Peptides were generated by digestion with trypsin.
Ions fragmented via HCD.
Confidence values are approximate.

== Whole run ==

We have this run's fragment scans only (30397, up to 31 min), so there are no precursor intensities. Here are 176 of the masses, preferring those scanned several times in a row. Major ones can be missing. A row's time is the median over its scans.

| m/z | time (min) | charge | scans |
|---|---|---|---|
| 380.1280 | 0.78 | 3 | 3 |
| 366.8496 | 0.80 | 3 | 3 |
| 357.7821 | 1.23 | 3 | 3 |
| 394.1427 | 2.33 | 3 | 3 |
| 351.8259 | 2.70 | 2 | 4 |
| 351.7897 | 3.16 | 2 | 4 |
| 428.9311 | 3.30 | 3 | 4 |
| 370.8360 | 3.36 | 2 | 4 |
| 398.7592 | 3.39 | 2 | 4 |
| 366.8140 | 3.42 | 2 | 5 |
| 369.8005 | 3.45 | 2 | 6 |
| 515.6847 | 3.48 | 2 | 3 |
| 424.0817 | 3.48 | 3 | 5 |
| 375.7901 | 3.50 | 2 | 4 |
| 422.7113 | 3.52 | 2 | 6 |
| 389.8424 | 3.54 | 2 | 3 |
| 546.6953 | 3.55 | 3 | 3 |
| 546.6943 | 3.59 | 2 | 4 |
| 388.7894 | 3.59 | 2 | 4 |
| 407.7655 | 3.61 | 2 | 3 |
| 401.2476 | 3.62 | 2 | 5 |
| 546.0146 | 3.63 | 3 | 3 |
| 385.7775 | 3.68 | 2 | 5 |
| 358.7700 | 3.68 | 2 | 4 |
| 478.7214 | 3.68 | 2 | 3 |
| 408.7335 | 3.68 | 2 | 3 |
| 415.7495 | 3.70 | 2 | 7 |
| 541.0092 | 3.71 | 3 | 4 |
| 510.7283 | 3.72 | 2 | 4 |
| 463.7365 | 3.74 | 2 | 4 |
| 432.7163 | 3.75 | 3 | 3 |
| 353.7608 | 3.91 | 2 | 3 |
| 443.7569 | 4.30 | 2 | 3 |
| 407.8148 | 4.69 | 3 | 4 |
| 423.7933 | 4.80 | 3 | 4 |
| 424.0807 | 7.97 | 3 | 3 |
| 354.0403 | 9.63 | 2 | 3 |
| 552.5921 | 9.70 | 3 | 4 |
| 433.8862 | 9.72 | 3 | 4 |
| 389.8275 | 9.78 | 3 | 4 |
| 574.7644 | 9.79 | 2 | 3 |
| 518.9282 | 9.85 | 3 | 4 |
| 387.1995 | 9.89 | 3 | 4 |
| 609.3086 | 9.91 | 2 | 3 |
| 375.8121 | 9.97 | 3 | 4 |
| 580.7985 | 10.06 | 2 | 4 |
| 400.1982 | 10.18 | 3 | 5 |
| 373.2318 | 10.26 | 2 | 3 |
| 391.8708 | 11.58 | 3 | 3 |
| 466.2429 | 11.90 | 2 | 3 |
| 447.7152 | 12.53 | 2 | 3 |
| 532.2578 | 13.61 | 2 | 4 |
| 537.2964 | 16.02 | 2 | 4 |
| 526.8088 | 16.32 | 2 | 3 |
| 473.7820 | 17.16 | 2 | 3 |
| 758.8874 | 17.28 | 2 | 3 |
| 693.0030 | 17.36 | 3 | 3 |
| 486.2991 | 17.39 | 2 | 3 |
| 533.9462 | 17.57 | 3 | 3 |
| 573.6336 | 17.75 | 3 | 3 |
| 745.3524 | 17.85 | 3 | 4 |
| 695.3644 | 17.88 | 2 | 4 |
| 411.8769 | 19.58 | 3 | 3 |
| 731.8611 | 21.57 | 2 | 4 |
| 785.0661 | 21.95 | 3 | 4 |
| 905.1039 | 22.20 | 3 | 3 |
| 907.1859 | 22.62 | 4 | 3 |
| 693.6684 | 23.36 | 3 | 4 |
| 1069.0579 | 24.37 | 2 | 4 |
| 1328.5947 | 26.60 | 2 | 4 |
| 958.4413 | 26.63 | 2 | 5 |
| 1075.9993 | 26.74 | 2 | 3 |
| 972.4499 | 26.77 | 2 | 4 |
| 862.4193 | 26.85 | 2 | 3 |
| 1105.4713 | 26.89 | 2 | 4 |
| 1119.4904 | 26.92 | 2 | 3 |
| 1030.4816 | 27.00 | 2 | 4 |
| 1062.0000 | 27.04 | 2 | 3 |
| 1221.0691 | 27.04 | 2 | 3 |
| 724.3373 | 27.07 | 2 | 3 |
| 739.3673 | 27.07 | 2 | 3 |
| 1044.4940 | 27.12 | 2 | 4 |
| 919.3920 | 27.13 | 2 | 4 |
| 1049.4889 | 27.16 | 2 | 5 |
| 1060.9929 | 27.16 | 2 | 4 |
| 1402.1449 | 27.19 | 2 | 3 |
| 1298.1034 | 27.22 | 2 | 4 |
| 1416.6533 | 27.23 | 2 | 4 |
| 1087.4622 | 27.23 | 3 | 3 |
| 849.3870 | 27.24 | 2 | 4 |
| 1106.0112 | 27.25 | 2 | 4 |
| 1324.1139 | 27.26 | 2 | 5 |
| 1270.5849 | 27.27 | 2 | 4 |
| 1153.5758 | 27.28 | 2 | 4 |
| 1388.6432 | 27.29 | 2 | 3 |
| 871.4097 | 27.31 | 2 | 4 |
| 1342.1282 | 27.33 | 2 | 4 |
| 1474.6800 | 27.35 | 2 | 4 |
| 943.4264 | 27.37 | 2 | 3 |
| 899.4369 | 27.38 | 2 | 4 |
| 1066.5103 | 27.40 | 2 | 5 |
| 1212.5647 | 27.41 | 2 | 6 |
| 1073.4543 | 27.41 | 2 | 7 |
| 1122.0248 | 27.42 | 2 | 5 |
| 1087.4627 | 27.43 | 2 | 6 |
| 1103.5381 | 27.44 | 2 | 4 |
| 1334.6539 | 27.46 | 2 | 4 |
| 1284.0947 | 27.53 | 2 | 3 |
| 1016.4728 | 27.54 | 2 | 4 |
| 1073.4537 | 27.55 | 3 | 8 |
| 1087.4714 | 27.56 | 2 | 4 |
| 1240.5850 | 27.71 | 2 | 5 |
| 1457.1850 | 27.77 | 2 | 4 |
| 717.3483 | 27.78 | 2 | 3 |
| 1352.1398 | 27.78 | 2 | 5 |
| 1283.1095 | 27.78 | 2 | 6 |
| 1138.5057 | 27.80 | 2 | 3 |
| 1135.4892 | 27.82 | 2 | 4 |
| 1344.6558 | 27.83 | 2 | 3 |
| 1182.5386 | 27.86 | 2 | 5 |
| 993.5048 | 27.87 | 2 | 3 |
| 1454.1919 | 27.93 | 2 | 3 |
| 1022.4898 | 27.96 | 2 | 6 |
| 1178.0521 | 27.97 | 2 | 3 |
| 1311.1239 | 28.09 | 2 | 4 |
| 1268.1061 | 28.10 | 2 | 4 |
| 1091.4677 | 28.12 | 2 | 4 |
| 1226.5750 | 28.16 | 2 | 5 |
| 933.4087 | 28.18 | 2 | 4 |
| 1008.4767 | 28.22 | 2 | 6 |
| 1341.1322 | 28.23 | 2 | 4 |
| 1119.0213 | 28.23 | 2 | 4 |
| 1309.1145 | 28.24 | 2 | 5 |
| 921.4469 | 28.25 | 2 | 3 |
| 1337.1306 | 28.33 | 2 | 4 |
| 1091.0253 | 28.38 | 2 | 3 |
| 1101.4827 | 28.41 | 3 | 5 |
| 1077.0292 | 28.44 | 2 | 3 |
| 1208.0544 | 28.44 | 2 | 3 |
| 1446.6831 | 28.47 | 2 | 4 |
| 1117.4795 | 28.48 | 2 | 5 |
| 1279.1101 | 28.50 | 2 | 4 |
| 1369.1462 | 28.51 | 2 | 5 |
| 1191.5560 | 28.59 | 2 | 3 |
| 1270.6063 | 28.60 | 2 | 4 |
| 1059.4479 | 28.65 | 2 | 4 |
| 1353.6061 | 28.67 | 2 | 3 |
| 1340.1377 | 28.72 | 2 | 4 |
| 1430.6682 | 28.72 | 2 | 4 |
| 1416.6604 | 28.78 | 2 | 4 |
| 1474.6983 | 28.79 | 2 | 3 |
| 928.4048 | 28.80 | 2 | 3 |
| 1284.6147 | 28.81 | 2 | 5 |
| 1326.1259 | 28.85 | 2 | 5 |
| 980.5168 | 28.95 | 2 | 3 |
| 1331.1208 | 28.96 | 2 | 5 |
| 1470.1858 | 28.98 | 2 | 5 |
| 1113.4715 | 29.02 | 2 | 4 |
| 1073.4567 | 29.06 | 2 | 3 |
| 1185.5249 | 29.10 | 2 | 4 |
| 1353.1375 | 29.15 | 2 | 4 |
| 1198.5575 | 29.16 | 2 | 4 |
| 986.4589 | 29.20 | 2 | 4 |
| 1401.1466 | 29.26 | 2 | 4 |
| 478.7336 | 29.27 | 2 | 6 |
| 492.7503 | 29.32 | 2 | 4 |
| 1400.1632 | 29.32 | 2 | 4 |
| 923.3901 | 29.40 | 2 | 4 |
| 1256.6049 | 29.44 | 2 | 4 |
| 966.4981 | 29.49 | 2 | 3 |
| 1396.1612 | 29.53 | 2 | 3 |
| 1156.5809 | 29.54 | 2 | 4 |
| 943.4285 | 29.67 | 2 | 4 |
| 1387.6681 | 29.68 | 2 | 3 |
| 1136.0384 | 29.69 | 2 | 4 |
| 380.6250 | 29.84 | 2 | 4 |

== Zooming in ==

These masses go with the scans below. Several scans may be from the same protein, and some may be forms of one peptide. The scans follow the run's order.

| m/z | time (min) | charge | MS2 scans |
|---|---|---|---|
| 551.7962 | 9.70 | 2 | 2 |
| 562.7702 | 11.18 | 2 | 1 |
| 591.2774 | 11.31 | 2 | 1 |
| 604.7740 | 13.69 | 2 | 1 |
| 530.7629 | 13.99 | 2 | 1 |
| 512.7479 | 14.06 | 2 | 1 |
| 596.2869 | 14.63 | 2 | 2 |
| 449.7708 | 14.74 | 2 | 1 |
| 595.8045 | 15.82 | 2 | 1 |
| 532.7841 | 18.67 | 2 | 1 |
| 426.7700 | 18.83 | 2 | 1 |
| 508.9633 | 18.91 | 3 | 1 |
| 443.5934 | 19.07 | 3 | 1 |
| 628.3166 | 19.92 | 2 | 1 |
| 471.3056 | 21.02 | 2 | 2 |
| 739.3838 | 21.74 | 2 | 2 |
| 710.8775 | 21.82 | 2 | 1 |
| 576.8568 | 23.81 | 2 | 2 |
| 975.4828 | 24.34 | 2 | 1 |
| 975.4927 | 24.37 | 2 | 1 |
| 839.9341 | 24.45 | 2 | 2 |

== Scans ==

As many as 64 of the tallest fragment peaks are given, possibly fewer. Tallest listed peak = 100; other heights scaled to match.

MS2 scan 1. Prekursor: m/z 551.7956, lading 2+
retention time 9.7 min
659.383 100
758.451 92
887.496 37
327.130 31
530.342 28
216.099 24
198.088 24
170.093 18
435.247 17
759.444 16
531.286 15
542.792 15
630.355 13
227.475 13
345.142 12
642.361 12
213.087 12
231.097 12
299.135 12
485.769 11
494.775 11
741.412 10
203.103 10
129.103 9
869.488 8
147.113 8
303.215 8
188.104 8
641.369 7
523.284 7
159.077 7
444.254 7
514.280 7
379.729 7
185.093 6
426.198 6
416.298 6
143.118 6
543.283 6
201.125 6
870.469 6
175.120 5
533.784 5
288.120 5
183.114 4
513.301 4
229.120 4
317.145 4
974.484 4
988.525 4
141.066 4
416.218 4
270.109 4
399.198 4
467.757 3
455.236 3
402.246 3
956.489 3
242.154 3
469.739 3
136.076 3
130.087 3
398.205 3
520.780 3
Assigned peaks: 129.103 [y1-H2O+], 130.087 [y1-NH3+], 141.066 [GT-H2O internal], 147.113 [y1+], 159.077 [GT internal], 188.104 [a3+], 198.088 [b3-H2O+], 201.125 [EV-CO internal], 203.103 [TE-CO internal], 213.087 [TE-H2O internal], 216.099 [b3+], 229.120 [EV internal], 231.097 [TE internal], 270.109 [GTE-H2O internal], 288.120 [GTE internal], 303.215 [y2+], 317.145 [a4+], 327.130 [b4-H2O+], 345.142 [b4+], 379.729 [y6++], 416.298 [y3+], 426.198 [b5-H2O+], 435.247 [y7-H2O++], 444.254 [y7++], 469.739 [b9-H2O++], 485.769 [y8-H2O++], 494.775 [y8++], 514.280 [y9-H2O++], 523.284 [y9++], 530.342 [y4+], 542.792 [p-H2O++], 543.283 [p-NH3++], 641.369 [y5-H2O+], 642.361 [y5-NH3+], 659.383 [y5+], 758.451 [y6+], 869.488 [y7-H2O+], 870.469 [y7-NH3+], 887.496 [y7+], 956.489 [b9+]
Likeliest peptide: GGTEVENLRK 0.99

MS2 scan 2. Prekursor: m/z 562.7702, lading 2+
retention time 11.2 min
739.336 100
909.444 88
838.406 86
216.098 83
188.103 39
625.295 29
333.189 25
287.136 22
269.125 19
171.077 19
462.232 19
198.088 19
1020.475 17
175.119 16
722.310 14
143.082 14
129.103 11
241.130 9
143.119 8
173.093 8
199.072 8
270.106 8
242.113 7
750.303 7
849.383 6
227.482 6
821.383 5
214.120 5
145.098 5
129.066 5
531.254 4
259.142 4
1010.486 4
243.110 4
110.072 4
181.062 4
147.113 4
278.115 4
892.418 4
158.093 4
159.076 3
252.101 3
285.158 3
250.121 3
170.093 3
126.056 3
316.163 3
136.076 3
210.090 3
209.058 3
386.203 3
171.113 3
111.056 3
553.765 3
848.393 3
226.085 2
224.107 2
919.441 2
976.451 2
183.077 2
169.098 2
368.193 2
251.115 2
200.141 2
Assigned peaks: 136.076 [Imm-Y], 143.119 [AV-CO internal], 145.098 [TA-CO internal], 158.093 [y1-NH3+], 159.076 [GT internal], 171.113 [AV internal], 173.093 [TA internal], 175.119 [y1+], 188.103 [a2+], 198.088 [b2-H2O+], 199.072 [b2-NH3+], 214.120 [VN internal], 216.098 [b2+], 250.121 [NY-CO internal], 259.142 [a3+], 269.125 [b3-H2O+], 270.106 [b3-NH3+], 278.115 [NY internal], 285.158 [AVN internal], 287.136 [b3+], 316.163 [y3-NH3+], 333.189 [y3+], 368.193 [b4-H2O+], 386.203 [b4+], 462.232 [y4+], 553.765 [p-H2O++], 625.295 [y5+], 722.310 [y6-NH3+], 739.336 [y6+], 821.383 [y7-NH3+], 838.406 [y7+], 849.383 [b8+], 892.418 [y8-NH3+], 909.444 [y8+], 1010.486 [y9+]
Likeliest peptide: NTAVNYEGTR 0.99

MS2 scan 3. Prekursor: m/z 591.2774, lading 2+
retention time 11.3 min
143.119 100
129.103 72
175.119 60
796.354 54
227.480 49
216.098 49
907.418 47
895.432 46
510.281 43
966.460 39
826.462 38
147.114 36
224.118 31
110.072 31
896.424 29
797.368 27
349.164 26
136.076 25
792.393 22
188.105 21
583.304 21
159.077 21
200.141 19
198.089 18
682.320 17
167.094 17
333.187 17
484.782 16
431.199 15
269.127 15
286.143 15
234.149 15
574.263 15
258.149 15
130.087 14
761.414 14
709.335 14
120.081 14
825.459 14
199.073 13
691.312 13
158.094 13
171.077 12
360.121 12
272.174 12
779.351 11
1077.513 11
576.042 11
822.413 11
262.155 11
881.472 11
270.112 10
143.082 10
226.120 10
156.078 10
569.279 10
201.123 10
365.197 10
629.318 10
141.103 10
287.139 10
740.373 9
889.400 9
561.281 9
Relative to scan 2, this peptide measures about 57.01 Da heavier. The peaks in common include scan 2's b2+, b3+, y1+ and y3+. Moved by the same mass: scan 2's y5+ to 682.320, y6+ to 796.354, y7+ to 895.432, y8+ to 966.460.
Assigned peaks: 136.076 [Imm-Y], 158.094 [y1-NH3+], 175.119 [y1+], 188.105 [a2+], 198.089 [b2-H2O+], 199.073 [b2-NH3+], 216.098 [b2+], 269.127 [b3-H2O+], 270.112 [b3-NH3+], 287.139 [b3+], 333.187 [y3+], 682.320 [y5+], 796.354 [y6+], 895.432 [y7+], 966.460 [y8+]
Likeliest peptide: NTAVNYE[Carbamidomethyl]GTR 0.70 / none of these 0.30

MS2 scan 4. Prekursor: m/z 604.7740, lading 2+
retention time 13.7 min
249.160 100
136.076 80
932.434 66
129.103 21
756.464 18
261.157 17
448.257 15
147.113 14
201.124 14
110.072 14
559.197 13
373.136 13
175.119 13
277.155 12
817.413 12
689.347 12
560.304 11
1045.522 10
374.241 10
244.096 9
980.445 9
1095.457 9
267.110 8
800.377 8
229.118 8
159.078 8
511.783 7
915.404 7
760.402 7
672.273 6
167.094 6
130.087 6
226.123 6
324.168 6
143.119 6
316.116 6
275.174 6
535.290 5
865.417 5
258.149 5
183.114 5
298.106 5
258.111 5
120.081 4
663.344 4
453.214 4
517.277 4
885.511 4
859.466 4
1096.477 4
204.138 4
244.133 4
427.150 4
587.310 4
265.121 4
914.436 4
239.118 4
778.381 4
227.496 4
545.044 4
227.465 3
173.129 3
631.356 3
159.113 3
Assigned peaks: 120.081 [Imm-F], 129.103 [y1-H2O+], 130.087 [y1-NH3+], 147.113 [y1+], 201.124 [a2+], 229.118 [b2+], 277.155 [y2-NH3+], 448.257 [y4+], 517.277 [y5-H2O+], 535.290 [y5+], 663.344 [y6+], 778.381 [y7+], 865.417 [y8+], 980.445 [y9+], 1095.457 [y10+]
Likeliest peptide: LDDSDQSPGFK 0.99

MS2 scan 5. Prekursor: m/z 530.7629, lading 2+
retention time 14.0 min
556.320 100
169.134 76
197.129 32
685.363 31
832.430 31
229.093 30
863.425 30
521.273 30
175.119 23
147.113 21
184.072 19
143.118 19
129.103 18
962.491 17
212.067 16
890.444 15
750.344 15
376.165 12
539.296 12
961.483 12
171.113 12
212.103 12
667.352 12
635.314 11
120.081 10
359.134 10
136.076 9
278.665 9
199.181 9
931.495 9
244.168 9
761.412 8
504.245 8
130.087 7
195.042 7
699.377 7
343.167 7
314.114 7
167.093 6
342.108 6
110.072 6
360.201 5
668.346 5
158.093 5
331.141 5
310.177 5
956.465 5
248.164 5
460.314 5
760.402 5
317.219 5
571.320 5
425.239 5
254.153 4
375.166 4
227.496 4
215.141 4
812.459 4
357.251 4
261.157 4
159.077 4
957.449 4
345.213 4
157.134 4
Assigned peaks: 120.081 [Imm-F], 158.093 [y1-NH3+], 175.119 [y1+], 212.067 [b2-NH3+], 229.093 [b2+], 278.665 [y5++], 359.134 [b3-NH3+], 360.201 [y3+], 376.165 [b3+], 539.296 [y5-NH3+], 556.320 [y5+], 667.352 [y6-H2O+], 685.363 [y6+], 832.430 [y7+]
Likeliest peptide: NNFEPVNAR 0.99

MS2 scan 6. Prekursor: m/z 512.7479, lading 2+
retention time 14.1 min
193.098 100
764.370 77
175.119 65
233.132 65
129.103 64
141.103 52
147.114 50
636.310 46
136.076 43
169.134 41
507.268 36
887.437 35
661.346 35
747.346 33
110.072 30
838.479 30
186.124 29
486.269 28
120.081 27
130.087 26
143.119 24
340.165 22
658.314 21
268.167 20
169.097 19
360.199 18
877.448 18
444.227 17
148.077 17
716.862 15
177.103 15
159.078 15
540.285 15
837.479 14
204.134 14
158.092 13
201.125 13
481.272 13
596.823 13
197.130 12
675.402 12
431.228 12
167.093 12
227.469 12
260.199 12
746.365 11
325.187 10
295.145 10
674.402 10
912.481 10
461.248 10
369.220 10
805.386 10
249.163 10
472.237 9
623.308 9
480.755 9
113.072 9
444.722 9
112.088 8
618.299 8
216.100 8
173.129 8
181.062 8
Assigned peaks: 112.088 [Imm-R-NH3], 120.081 [Imm-F], 158.092 [y1-NH3+], 175.119 [y1+], 197.130 [b2-CH4SO+], 233.132 [a2+], 325.187 [b3-CH4SO+], 360.199 [y3+], 507.268 [y4+], 618.299 [y5-H2O+], 636.310 [y5+], 746.365 [y6-H2O+], 747.346 [y6-NH3+], 764.370 [y6+], 877.448 [y7+]
Likeliest peptide: M[Oxidation]LQEFGQR 0.99

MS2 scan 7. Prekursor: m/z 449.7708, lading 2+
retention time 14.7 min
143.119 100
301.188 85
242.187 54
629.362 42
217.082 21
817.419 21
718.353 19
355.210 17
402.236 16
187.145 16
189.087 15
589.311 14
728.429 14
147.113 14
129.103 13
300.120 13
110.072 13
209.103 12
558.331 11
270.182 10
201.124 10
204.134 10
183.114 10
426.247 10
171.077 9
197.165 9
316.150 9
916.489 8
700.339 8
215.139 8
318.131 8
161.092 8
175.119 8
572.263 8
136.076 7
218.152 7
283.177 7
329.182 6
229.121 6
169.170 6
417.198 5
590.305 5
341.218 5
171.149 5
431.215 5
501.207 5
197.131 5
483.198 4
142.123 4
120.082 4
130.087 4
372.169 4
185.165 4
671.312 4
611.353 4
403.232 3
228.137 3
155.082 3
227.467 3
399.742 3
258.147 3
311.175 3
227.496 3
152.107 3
Assigned peaks: 129.103 [y1-H2O+], 130.087 [y1-NH3+], 143.119 [a1+], 147.113 [y1+], 155.082 [PG internal], 183.114 [VT-H2O internal], 201.124 [VT internal], 204.134 [y2+], 228.137 [VAG internal], 242.187 [a2+], 258.147 [GVT internal], 270.182 [b2+], 283.177 [y3-H2O+], 301.188 [y3+], 329.182 [AGVT internal], 341.218 [b3+], 402.236 [y4+], 558.331 [y6+], 611.353 [y7-H2O+], 629.362 [y7+], 728.429 [y8+]
Likeliest peptide: [Carbamidomethyl]-IVAGVTPGK 0.85 / none of these 0.15

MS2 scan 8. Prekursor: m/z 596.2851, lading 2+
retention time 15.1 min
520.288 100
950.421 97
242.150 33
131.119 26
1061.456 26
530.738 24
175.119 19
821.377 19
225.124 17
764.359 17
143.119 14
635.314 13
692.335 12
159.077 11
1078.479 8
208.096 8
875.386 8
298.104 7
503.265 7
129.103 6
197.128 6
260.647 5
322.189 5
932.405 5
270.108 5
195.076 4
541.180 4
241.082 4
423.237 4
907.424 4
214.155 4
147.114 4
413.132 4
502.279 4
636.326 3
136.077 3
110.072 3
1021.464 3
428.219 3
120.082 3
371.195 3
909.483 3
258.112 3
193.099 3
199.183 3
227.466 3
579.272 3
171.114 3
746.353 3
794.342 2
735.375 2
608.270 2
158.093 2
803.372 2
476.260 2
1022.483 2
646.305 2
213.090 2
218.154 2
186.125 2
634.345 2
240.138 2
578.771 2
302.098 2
Assigned peaks: 120.082 [Imm-F], 158.093 [y1-NH3+], 175.119 [y1+], 214.155 [a2+], 225.124 [b2-NH3+], 242.150 [b2+], 260.647 [y4++], 270.108 [D[Carbamidomethyl]P internal], 302.098 [ED[Carbamidomethyl] internal], 322.189 [y2+], 371.195 [b3+], 423.237 [y3+], 502.279 [y4-H2O+], 503.265 [y4-NH3+], 520.288 [y4+], 530.738 [y8-H2O++], 692.335 [y5+], 803.372 [y6-H2O+], 821.377 [y6+], 932.405 [y7-H2O+], 950.421 [y7+], 1061.456 [y8-NH3+], 1078.479 [y8+]
Likeliest peptide: LQEED[Carbamidomethyl]PTFR 0.40 / LQEE[Carbamidomethyl]DPTFR 0.25 / LQE[Carbamidomethyl]EDPTFR 0.10 / none of these 0.25

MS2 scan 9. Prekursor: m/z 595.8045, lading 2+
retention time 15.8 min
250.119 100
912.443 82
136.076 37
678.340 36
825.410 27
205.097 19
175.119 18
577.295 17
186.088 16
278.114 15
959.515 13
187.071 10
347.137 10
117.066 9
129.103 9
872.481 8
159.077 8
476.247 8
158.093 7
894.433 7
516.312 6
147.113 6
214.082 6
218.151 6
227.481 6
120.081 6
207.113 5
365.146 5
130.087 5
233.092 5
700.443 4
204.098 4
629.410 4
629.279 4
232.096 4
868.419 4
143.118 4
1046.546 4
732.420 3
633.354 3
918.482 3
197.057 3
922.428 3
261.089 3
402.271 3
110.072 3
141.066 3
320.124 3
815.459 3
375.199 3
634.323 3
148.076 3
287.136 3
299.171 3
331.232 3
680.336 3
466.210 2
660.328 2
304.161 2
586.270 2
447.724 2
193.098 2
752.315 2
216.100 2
Assigned peaks: 117.066 [a1+], 129.103 [y1-H2O+], 130.087 [y1-NH3+], 147.113 [y1+], 204.098 [a2+], 214.082 [b2-H2O+], 218.151 [y2+], 232.096 [b2+], 331.232 [y3+], 402.271 [y4+], 516.312 [y5+], 629.410 [y6+], 700.443 [y7+], 815.459 [y8+], 872.481 [y9+], 959.515 [y10+], 1046.546 [y11+]
Likeliest peptide: [Carbamidomethyl]-SSSGDAINAIAK 0.40 / none of these 0.60

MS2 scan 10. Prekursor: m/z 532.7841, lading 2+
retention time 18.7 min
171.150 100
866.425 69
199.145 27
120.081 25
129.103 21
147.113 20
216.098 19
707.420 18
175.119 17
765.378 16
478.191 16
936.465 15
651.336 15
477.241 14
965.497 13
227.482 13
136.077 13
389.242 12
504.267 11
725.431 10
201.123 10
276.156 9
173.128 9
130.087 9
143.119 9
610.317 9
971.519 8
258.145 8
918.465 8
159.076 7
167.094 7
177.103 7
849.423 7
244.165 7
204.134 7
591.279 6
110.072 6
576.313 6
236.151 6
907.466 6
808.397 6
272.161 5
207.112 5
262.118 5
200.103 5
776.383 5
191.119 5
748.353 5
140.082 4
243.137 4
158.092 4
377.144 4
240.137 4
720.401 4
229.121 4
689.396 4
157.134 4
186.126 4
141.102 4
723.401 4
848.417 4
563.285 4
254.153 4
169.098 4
Assigned peaks: 120.081 [Imm-F], 129.103 [y1-H2O+], 130.087 [y1-NH3+], 147.113 [y1+], 171.150 [a2+], 173.128 [VT-CO internal], 199.145 [b2+], 201.123 [VT internal], 216.098 [TN internal], 229.121 [DL internal], 243.137 [LE internal], 258.145 [y2-H2O+], 262.118 [NF internal], 276.156 [y2+], 377.144 [NFD internal], 389.242 [y3+], 504.267 [y4+], 651.336 [y5+], 748.353 [y6-NH3+], 765.378 [y6+], 848.417 [y7-H2O+], 866.425 [y7+], 918.465 [b8+], 965.497 [y8+]
Likeliest peptide: VVTNFDLEK 0.99

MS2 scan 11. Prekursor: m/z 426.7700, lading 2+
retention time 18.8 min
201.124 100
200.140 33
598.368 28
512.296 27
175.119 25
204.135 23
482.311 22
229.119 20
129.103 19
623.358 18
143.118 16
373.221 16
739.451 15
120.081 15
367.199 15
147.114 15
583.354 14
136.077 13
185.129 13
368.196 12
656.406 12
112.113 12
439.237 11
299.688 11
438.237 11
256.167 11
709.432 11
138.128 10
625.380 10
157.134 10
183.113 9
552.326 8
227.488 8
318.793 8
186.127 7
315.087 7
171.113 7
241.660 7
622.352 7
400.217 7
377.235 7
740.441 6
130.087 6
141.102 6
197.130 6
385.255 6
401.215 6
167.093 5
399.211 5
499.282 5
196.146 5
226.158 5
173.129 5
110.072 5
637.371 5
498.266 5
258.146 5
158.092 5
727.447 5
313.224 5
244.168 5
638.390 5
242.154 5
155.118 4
Assigned peaks: 143.118 [a2+], 158.092 [y1-NH3+], 171.113 [b2+], 175.119 [y1+], 241.660 [y4++], 385.255 [y3+], 482.311 [y4+], 583.354 [y5+], 739.451 [y7+]
Likeliest peptide: LGVTPPLR 0.95

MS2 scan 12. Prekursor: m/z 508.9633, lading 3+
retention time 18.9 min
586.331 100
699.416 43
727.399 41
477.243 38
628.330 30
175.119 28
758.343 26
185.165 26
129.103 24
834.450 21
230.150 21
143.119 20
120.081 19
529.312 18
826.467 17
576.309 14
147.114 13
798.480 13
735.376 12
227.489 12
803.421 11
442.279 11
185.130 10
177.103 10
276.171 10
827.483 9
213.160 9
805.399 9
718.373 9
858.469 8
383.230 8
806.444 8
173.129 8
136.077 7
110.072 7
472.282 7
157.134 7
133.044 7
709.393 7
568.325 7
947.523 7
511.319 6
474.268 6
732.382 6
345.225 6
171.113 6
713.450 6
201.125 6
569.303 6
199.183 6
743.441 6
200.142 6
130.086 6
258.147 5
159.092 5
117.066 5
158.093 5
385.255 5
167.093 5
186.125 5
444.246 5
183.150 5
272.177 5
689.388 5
Assigned peaks: 158.093 [y1-NH3+], 175.119 [y1+], 258.147 [LGS internal], 383.230 [PSVV internal], 385.255 [y3+], 442.279 [y4+], 529.312 [y5+], 568.325 [y6-H2O+], 569.303 [y6-NH3+], 586.331 [y6+], 628.330 [b6+], 699.416 [y7+], 709.393 [b7-H2O+], 727.399 [b7+], 798.480 [y8+], 826.467 [b8+]
Likeliest peptide: SEKPSVVVLGSGPIR 0.99

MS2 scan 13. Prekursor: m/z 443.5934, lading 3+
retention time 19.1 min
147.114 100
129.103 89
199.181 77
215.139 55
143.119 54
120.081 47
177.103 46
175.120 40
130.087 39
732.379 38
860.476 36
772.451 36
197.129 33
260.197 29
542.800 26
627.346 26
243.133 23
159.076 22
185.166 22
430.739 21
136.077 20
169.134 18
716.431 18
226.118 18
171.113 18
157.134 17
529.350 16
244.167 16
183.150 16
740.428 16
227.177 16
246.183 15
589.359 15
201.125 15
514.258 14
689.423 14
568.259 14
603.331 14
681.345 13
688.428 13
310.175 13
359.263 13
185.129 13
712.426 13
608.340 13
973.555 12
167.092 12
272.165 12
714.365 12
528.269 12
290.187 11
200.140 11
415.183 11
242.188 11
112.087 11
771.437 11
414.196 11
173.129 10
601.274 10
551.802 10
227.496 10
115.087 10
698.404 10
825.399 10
Assigned peaks: 129.103 [y1-H2O+], 130.087 [y1-NH3+], 147.114 [y1+], 199.181 [a2+], 227.177 [b2+], 242.188 [y2-H2O+], 260.197 [y2+], 359.263 [y3+], 430.739 [y7++], 542.800 [y9-H2O++], 551.802 [y9++], 603.331 [y5+], 608.340 [y10++], 714.365 [y6-H2O+], 732.379 [y6+], 860.476 [y7+], 973.555 [y8+]
Likeliest peptide: LIEIKEEDVIK 0.99

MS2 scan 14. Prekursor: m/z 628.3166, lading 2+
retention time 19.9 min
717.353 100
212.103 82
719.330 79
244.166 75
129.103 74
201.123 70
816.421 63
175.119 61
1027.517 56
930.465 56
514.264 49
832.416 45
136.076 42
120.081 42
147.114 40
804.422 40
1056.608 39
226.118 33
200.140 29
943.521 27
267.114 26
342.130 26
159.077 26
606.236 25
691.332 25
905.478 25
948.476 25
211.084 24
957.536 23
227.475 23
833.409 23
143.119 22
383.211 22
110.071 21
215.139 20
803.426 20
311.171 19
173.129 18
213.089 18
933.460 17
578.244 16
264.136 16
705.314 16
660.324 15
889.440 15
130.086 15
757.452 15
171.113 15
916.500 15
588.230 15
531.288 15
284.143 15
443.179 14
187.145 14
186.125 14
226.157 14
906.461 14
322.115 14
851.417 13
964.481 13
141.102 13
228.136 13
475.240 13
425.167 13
Assigned peaks: 175.119 [y1+], 201.123 [a2+], 311.171 [PNV internal], 514.264 [y9++], 531.288 [y4+], 717.353 [y6+], 816.421 [y7+], 930.465 [y8+], 1027.517 [y9+]
Likeliest peptide: DIPNVGED[Carbamidomethyl]ALR 0.70 / none of these 0.30

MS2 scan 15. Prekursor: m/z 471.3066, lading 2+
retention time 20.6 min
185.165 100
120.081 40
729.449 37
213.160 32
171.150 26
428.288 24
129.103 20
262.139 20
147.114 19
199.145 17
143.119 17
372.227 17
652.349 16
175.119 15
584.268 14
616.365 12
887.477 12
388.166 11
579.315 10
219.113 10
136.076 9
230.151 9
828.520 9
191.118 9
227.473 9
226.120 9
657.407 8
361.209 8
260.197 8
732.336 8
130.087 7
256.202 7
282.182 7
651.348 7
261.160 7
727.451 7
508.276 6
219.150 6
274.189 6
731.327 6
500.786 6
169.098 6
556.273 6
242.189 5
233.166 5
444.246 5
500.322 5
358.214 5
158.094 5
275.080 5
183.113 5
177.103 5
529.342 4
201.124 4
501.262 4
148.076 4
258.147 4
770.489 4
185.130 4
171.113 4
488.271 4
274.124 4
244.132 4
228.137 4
Assigned peaks: 129.103 [y1-H2O+], 130.087 [y1-NH3+], 147.114 [y1+], 185.165 [a2+], 213.160 [b2+], 260.197 [y2+], 282.182 [PAL internal], 428.288 [y4+], 529.342 [y5+], 616.365 [y6+], 729.449 [y7+], 828.520 [y8+]
Likeliest peptide: IVLSTPALK 0.99

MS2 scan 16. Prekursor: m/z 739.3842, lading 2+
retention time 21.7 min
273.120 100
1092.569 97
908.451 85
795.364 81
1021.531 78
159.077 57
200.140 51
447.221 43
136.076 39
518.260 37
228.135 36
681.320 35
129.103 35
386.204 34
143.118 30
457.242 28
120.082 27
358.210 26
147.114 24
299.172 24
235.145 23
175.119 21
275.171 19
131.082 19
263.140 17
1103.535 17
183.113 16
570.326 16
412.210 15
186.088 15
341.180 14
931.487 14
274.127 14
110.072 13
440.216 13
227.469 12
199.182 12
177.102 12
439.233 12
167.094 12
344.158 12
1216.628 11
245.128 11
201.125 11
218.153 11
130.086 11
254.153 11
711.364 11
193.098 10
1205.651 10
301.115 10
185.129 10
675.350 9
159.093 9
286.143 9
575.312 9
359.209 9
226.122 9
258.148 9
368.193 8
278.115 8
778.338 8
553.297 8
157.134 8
Assigned peaks: 129.103 [y1-H2O+], 130.086 [y1-NH3+], 131.082 [a2+], 136.076 [Imm-Y], 147.114 [y1+], 157.134 [IA-CO internal], 159.077 [b2+], 185.129 [IA internal], 186.088 [AN internal], 200.140 [y2-H2O+], 201.125 [y2-NH3+], 218.153 [y2+], 228.135 [NI internal], 245.128 [a3+], 258.148 [y3-NH3+], 273.120 [b3+], 275.171 [y3+], 278.115 [NY internal], 299.172 [ANI internal], 301.115 [AD[Carbamidomethyl]G internal], 358.210 [a4+], 368.193 [b4-H2O+], 386.204 [b4+], 439.233 [b5-H2O+], 440.216 [b5-NH3+], 447.221 [y4+], 457.242 [b5+], 518.260 [y5+], 553.297 [b6-NH3+], 570.326 [b6+], 681.320 [y6+], 778.338 [y7-NH3+], 795.364 [y7+], 908.451 [y8+], 1021.531 [y9+], 1092.569 [y10+], 1205.651 [y11+]
Likeliest peptide: SANIALINYAD[Carbamidomethyl]GAK 0.90

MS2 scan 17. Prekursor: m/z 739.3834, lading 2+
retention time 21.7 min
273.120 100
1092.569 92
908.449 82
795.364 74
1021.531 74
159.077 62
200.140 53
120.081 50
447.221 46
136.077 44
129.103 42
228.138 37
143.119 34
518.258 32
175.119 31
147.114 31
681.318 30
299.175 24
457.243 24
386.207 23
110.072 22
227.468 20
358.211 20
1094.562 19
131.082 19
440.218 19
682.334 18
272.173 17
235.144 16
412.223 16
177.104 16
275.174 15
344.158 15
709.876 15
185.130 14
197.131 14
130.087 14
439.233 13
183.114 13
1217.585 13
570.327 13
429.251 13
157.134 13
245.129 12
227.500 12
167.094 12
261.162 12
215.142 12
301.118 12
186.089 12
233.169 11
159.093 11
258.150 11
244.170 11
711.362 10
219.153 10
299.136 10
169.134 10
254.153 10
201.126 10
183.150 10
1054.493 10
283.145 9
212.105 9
The same precursor as scan 16 and at about the same time. Recurring here: scan 16's y3+, y4+, y5+, y6+, y7+, y8+, y9+ and y10+.
Assigned peaks: 129.103 [y1-H2O+], 130.087 [y1-NH3+], 131.082 [a2+], 136.077 [Imm-Y], 147.114 [y1+], 157.134 [IA-CO internal], 159.077 [b2+], 185.130 [IA internal], 186.089 [AN internal], 200.140 [y2-H2O+], 201.126 [y2-NH3+], 245.129 [a3+], 258.150 [y3-NH3+], 273.120 [b3+], 275.174 [y3+], 299.175 [ANI internal], 358.211 [a4+], 386.207 [b4+], 439.233 [b5-H2O+], 440.218 [b5-NH3+], 447.221 [y4+], 457.243 [b5+], 518.258 [y5+], 570.327 [b6+], 681.318 [y6+], 795.364 [y7+], 908.449 [y8+], 1021.531 [y9+], 1092.569 [y10+]
Likeliest peptide: SANIALINYAD[Carbamidomethyl]GAK 0.75 / none of these 0.25

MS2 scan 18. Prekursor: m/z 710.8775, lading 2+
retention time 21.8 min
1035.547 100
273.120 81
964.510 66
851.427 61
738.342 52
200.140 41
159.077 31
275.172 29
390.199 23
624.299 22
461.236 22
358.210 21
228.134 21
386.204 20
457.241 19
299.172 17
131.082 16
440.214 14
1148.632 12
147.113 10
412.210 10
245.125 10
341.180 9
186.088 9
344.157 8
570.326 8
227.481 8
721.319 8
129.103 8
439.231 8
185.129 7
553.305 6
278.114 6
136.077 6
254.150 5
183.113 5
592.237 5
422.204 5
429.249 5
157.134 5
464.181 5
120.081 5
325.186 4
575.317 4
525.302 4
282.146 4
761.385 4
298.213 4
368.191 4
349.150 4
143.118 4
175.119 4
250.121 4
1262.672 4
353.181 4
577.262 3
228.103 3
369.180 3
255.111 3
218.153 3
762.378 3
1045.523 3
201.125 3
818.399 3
Relative to scan 16, this peptide measures about 57.01 Da lighter. Shared peaks include that scan's b2+, b3+, b4+, b5+, b6+, y1+, y2+ and y3+. Shifted by that mass: scan 16's y4+ to 390.199, y5+ to 461.236, y6+ to 624.299, y7+ to 738.342, y8+ to 851.427.
Assigned peaks: 129.103 [y1-H2O+], 131.082 [a2+], 136.077 [Imm-Y], 147.113 [y1+], 157.134 [IA-CO internal], 159.077 [b2+], 185.129 [IA internal], 186.088 [AN internal], 200.140 [y2-H2O+], 201.125 [y2-NH3+], 218.153 [y2+], 228.134 [NI internal], 245.125 [a3+], 250.121 [NY-CO internal], 255.111 [b3-H2O+], 273.120 [b3+], 275.172 [y3+], 278.114 [NY internal], 298.213 [IAL internal], 299.172 [ANI internal], 349.150 [NYA internal], 358.210 [a4+], 368.191 [b4-H2O+], 369.180 [b4-NH3+], 386.204 [b4+], 390.199 [y4+], 429.249 [a5+], 439.231 [b5-H2O+], 440.214 [b5-NH3+], 457.241 [b5+], 461.236 [y5+], 464.181 [NYAD internal], 570.326 [b6+], 624.299 [y6+], 721.319 [y7-NH3+], 738.342 [y7+], 851.427 [y8+], 964.510 [y9+], 1035.547 [y10+], 1148.632 [y11+], 1262.672 [y12+]
Likeliest peptide: SANIALINYADGAK 0.99

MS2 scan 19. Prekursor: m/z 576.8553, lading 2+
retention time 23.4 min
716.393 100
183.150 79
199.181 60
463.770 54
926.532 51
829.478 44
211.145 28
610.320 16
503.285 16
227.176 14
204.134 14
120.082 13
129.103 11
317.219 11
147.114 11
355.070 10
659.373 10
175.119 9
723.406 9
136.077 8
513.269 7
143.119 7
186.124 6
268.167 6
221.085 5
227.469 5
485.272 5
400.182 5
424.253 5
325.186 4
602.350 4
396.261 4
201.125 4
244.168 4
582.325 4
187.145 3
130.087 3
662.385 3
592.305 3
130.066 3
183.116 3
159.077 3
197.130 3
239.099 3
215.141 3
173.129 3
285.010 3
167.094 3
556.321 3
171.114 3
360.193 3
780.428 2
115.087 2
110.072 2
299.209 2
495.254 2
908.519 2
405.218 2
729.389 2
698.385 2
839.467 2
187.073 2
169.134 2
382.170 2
Assigned peaks: 129.103 [y1-H2O+], 130.087 [y1-NH3+], 143.119 [LG-CO internal], 147.114 [y1+], 159.077 [GE-CO internal], 171.114 [LG internal], 183.150 [IP-CO internal], 186.124 [y2-H2O+], 187.073 [GE internal], 199.181 [a2+], 204.134 [y2+], 211.145 [IP internal], 227.176 [b2+], 268.167 [PLG internal], 299.209 [y3-H2O+], 317.219 [y3+], 325.186 [PLGG internal], 424.253 [PLGGV internal], 463.770 [y10++], 485.272 [y5-H2O+], 503.285 [y5+], 602.350 [y6+], 659.373 [y7+], 698.385 [y8-H2O+], 716.393 [y8+], 829.478 [y9+], 908.519 [y10-H2O+], 926.532 [y10+]
Likeliest peptide: IIPLGGVGEIGK 0.99

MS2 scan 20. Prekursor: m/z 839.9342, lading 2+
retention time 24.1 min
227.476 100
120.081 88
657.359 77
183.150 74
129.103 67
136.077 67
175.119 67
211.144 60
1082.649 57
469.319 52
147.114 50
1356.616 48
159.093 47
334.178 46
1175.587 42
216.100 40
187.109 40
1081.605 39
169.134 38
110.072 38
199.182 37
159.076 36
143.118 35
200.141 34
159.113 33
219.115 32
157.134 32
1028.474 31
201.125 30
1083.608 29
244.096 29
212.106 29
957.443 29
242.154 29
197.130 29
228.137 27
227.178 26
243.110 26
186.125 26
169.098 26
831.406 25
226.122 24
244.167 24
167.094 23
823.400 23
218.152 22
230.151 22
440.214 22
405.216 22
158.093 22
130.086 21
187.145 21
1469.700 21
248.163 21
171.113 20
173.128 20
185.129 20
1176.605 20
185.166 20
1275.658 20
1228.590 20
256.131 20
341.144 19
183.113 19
Assigned peaks: 120.081 [Imm-F], 129.103 [y1-H2O+], 130.086 [y1-NH3+], 147.114 [y1+], 159.113 [a2+], 169.098 [b2-H2O+], 187.109 [b2+], 230.151 [y2-H2O+], 248.163 [y2+], 334.178 [b3+], 405.216 [b4+], 657.359 [y6-H2O+]
Likeliest peptide: SVFAVSNE[Carbamidomethyl]INELATK 0.20 / SVFAVSNEINE[Carbamidomethyl]LATK 0.20 / none of these 0.60

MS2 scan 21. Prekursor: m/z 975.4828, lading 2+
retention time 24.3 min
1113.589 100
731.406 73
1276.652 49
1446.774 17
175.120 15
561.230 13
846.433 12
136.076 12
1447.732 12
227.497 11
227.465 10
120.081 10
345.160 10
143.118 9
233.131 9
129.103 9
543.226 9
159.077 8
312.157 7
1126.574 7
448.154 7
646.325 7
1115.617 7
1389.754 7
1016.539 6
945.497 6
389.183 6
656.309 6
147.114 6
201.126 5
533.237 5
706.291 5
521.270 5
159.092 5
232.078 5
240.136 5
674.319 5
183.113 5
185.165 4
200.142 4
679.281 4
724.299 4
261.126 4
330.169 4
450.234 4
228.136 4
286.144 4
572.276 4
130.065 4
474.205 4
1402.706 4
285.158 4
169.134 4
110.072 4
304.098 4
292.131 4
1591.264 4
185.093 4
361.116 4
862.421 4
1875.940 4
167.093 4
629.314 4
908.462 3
Assigned peaks: -
Likeliest peptide: none found

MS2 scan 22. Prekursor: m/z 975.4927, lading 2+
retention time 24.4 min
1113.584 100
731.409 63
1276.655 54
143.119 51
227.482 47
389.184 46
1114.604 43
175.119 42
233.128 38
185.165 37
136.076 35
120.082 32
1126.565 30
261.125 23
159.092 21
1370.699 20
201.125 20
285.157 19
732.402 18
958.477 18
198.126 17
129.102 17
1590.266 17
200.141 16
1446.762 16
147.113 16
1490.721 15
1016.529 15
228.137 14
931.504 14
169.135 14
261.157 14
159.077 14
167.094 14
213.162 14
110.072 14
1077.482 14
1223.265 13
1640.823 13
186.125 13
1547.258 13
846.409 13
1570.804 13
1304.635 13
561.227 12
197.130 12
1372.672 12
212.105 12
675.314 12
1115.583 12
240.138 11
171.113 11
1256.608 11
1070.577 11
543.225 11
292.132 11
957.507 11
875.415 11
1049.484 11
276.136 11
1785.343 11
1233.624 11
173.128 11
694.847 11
Assigned peaks: -
Likeliest peptide: no peptide assigned

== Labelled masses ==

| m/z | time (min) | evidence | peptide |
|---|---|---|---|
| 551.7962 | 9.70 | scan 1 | GGTEVENLRK |
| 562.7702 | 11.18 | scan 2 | NTAVNYEGTR |
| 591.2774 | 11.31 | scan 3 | NTAVNYE[Carbamidomethyl]GTR (uncertain) |
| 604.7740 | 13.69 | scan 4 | LDDSDQSPGFK |
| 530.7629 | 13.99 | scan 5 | NNFEPVNAR |
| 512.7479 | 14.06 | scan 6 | M[Oxidation]LQEFGQR |
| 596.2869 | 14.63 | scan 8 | LQEED[Carbamidomethyl]PTFR (only a guess) |
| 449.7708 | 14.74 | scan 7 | [Carbamidomethyl]-IVAGVTPGK |
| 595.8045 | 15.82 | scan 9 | [Carbamidomethyl]-SSSGDAINAIAK (only a guess) |
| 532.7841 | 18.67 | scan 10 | VVTNFDLEK |
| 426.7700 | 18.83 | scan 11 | LGVTPPLR |
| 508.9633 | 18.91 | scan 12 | SEKPSVVVLGSGPIR |
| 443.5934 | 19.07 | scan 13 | LIEIKEEDVIK |
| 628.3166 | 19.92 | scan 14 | DIPNVGED[Carbamidomethyl]ALR (uncertain) |
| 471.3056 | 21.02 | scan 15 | IVLSTPALK |
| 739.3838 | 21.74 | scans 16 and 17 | SANIALINYAD[Carbamidomethyl]GAK |
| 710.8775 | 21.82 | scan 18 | SANIALINYADGAK |
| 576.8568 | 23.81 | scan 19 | IIPLGGVGEIGK |
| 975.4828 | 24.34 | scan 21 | unassigned |
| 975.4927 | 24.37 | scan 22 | unassigned |
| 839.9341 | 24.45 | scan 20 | SVFAVSNE[Carbamidomethyl]INELATK (only a guess) |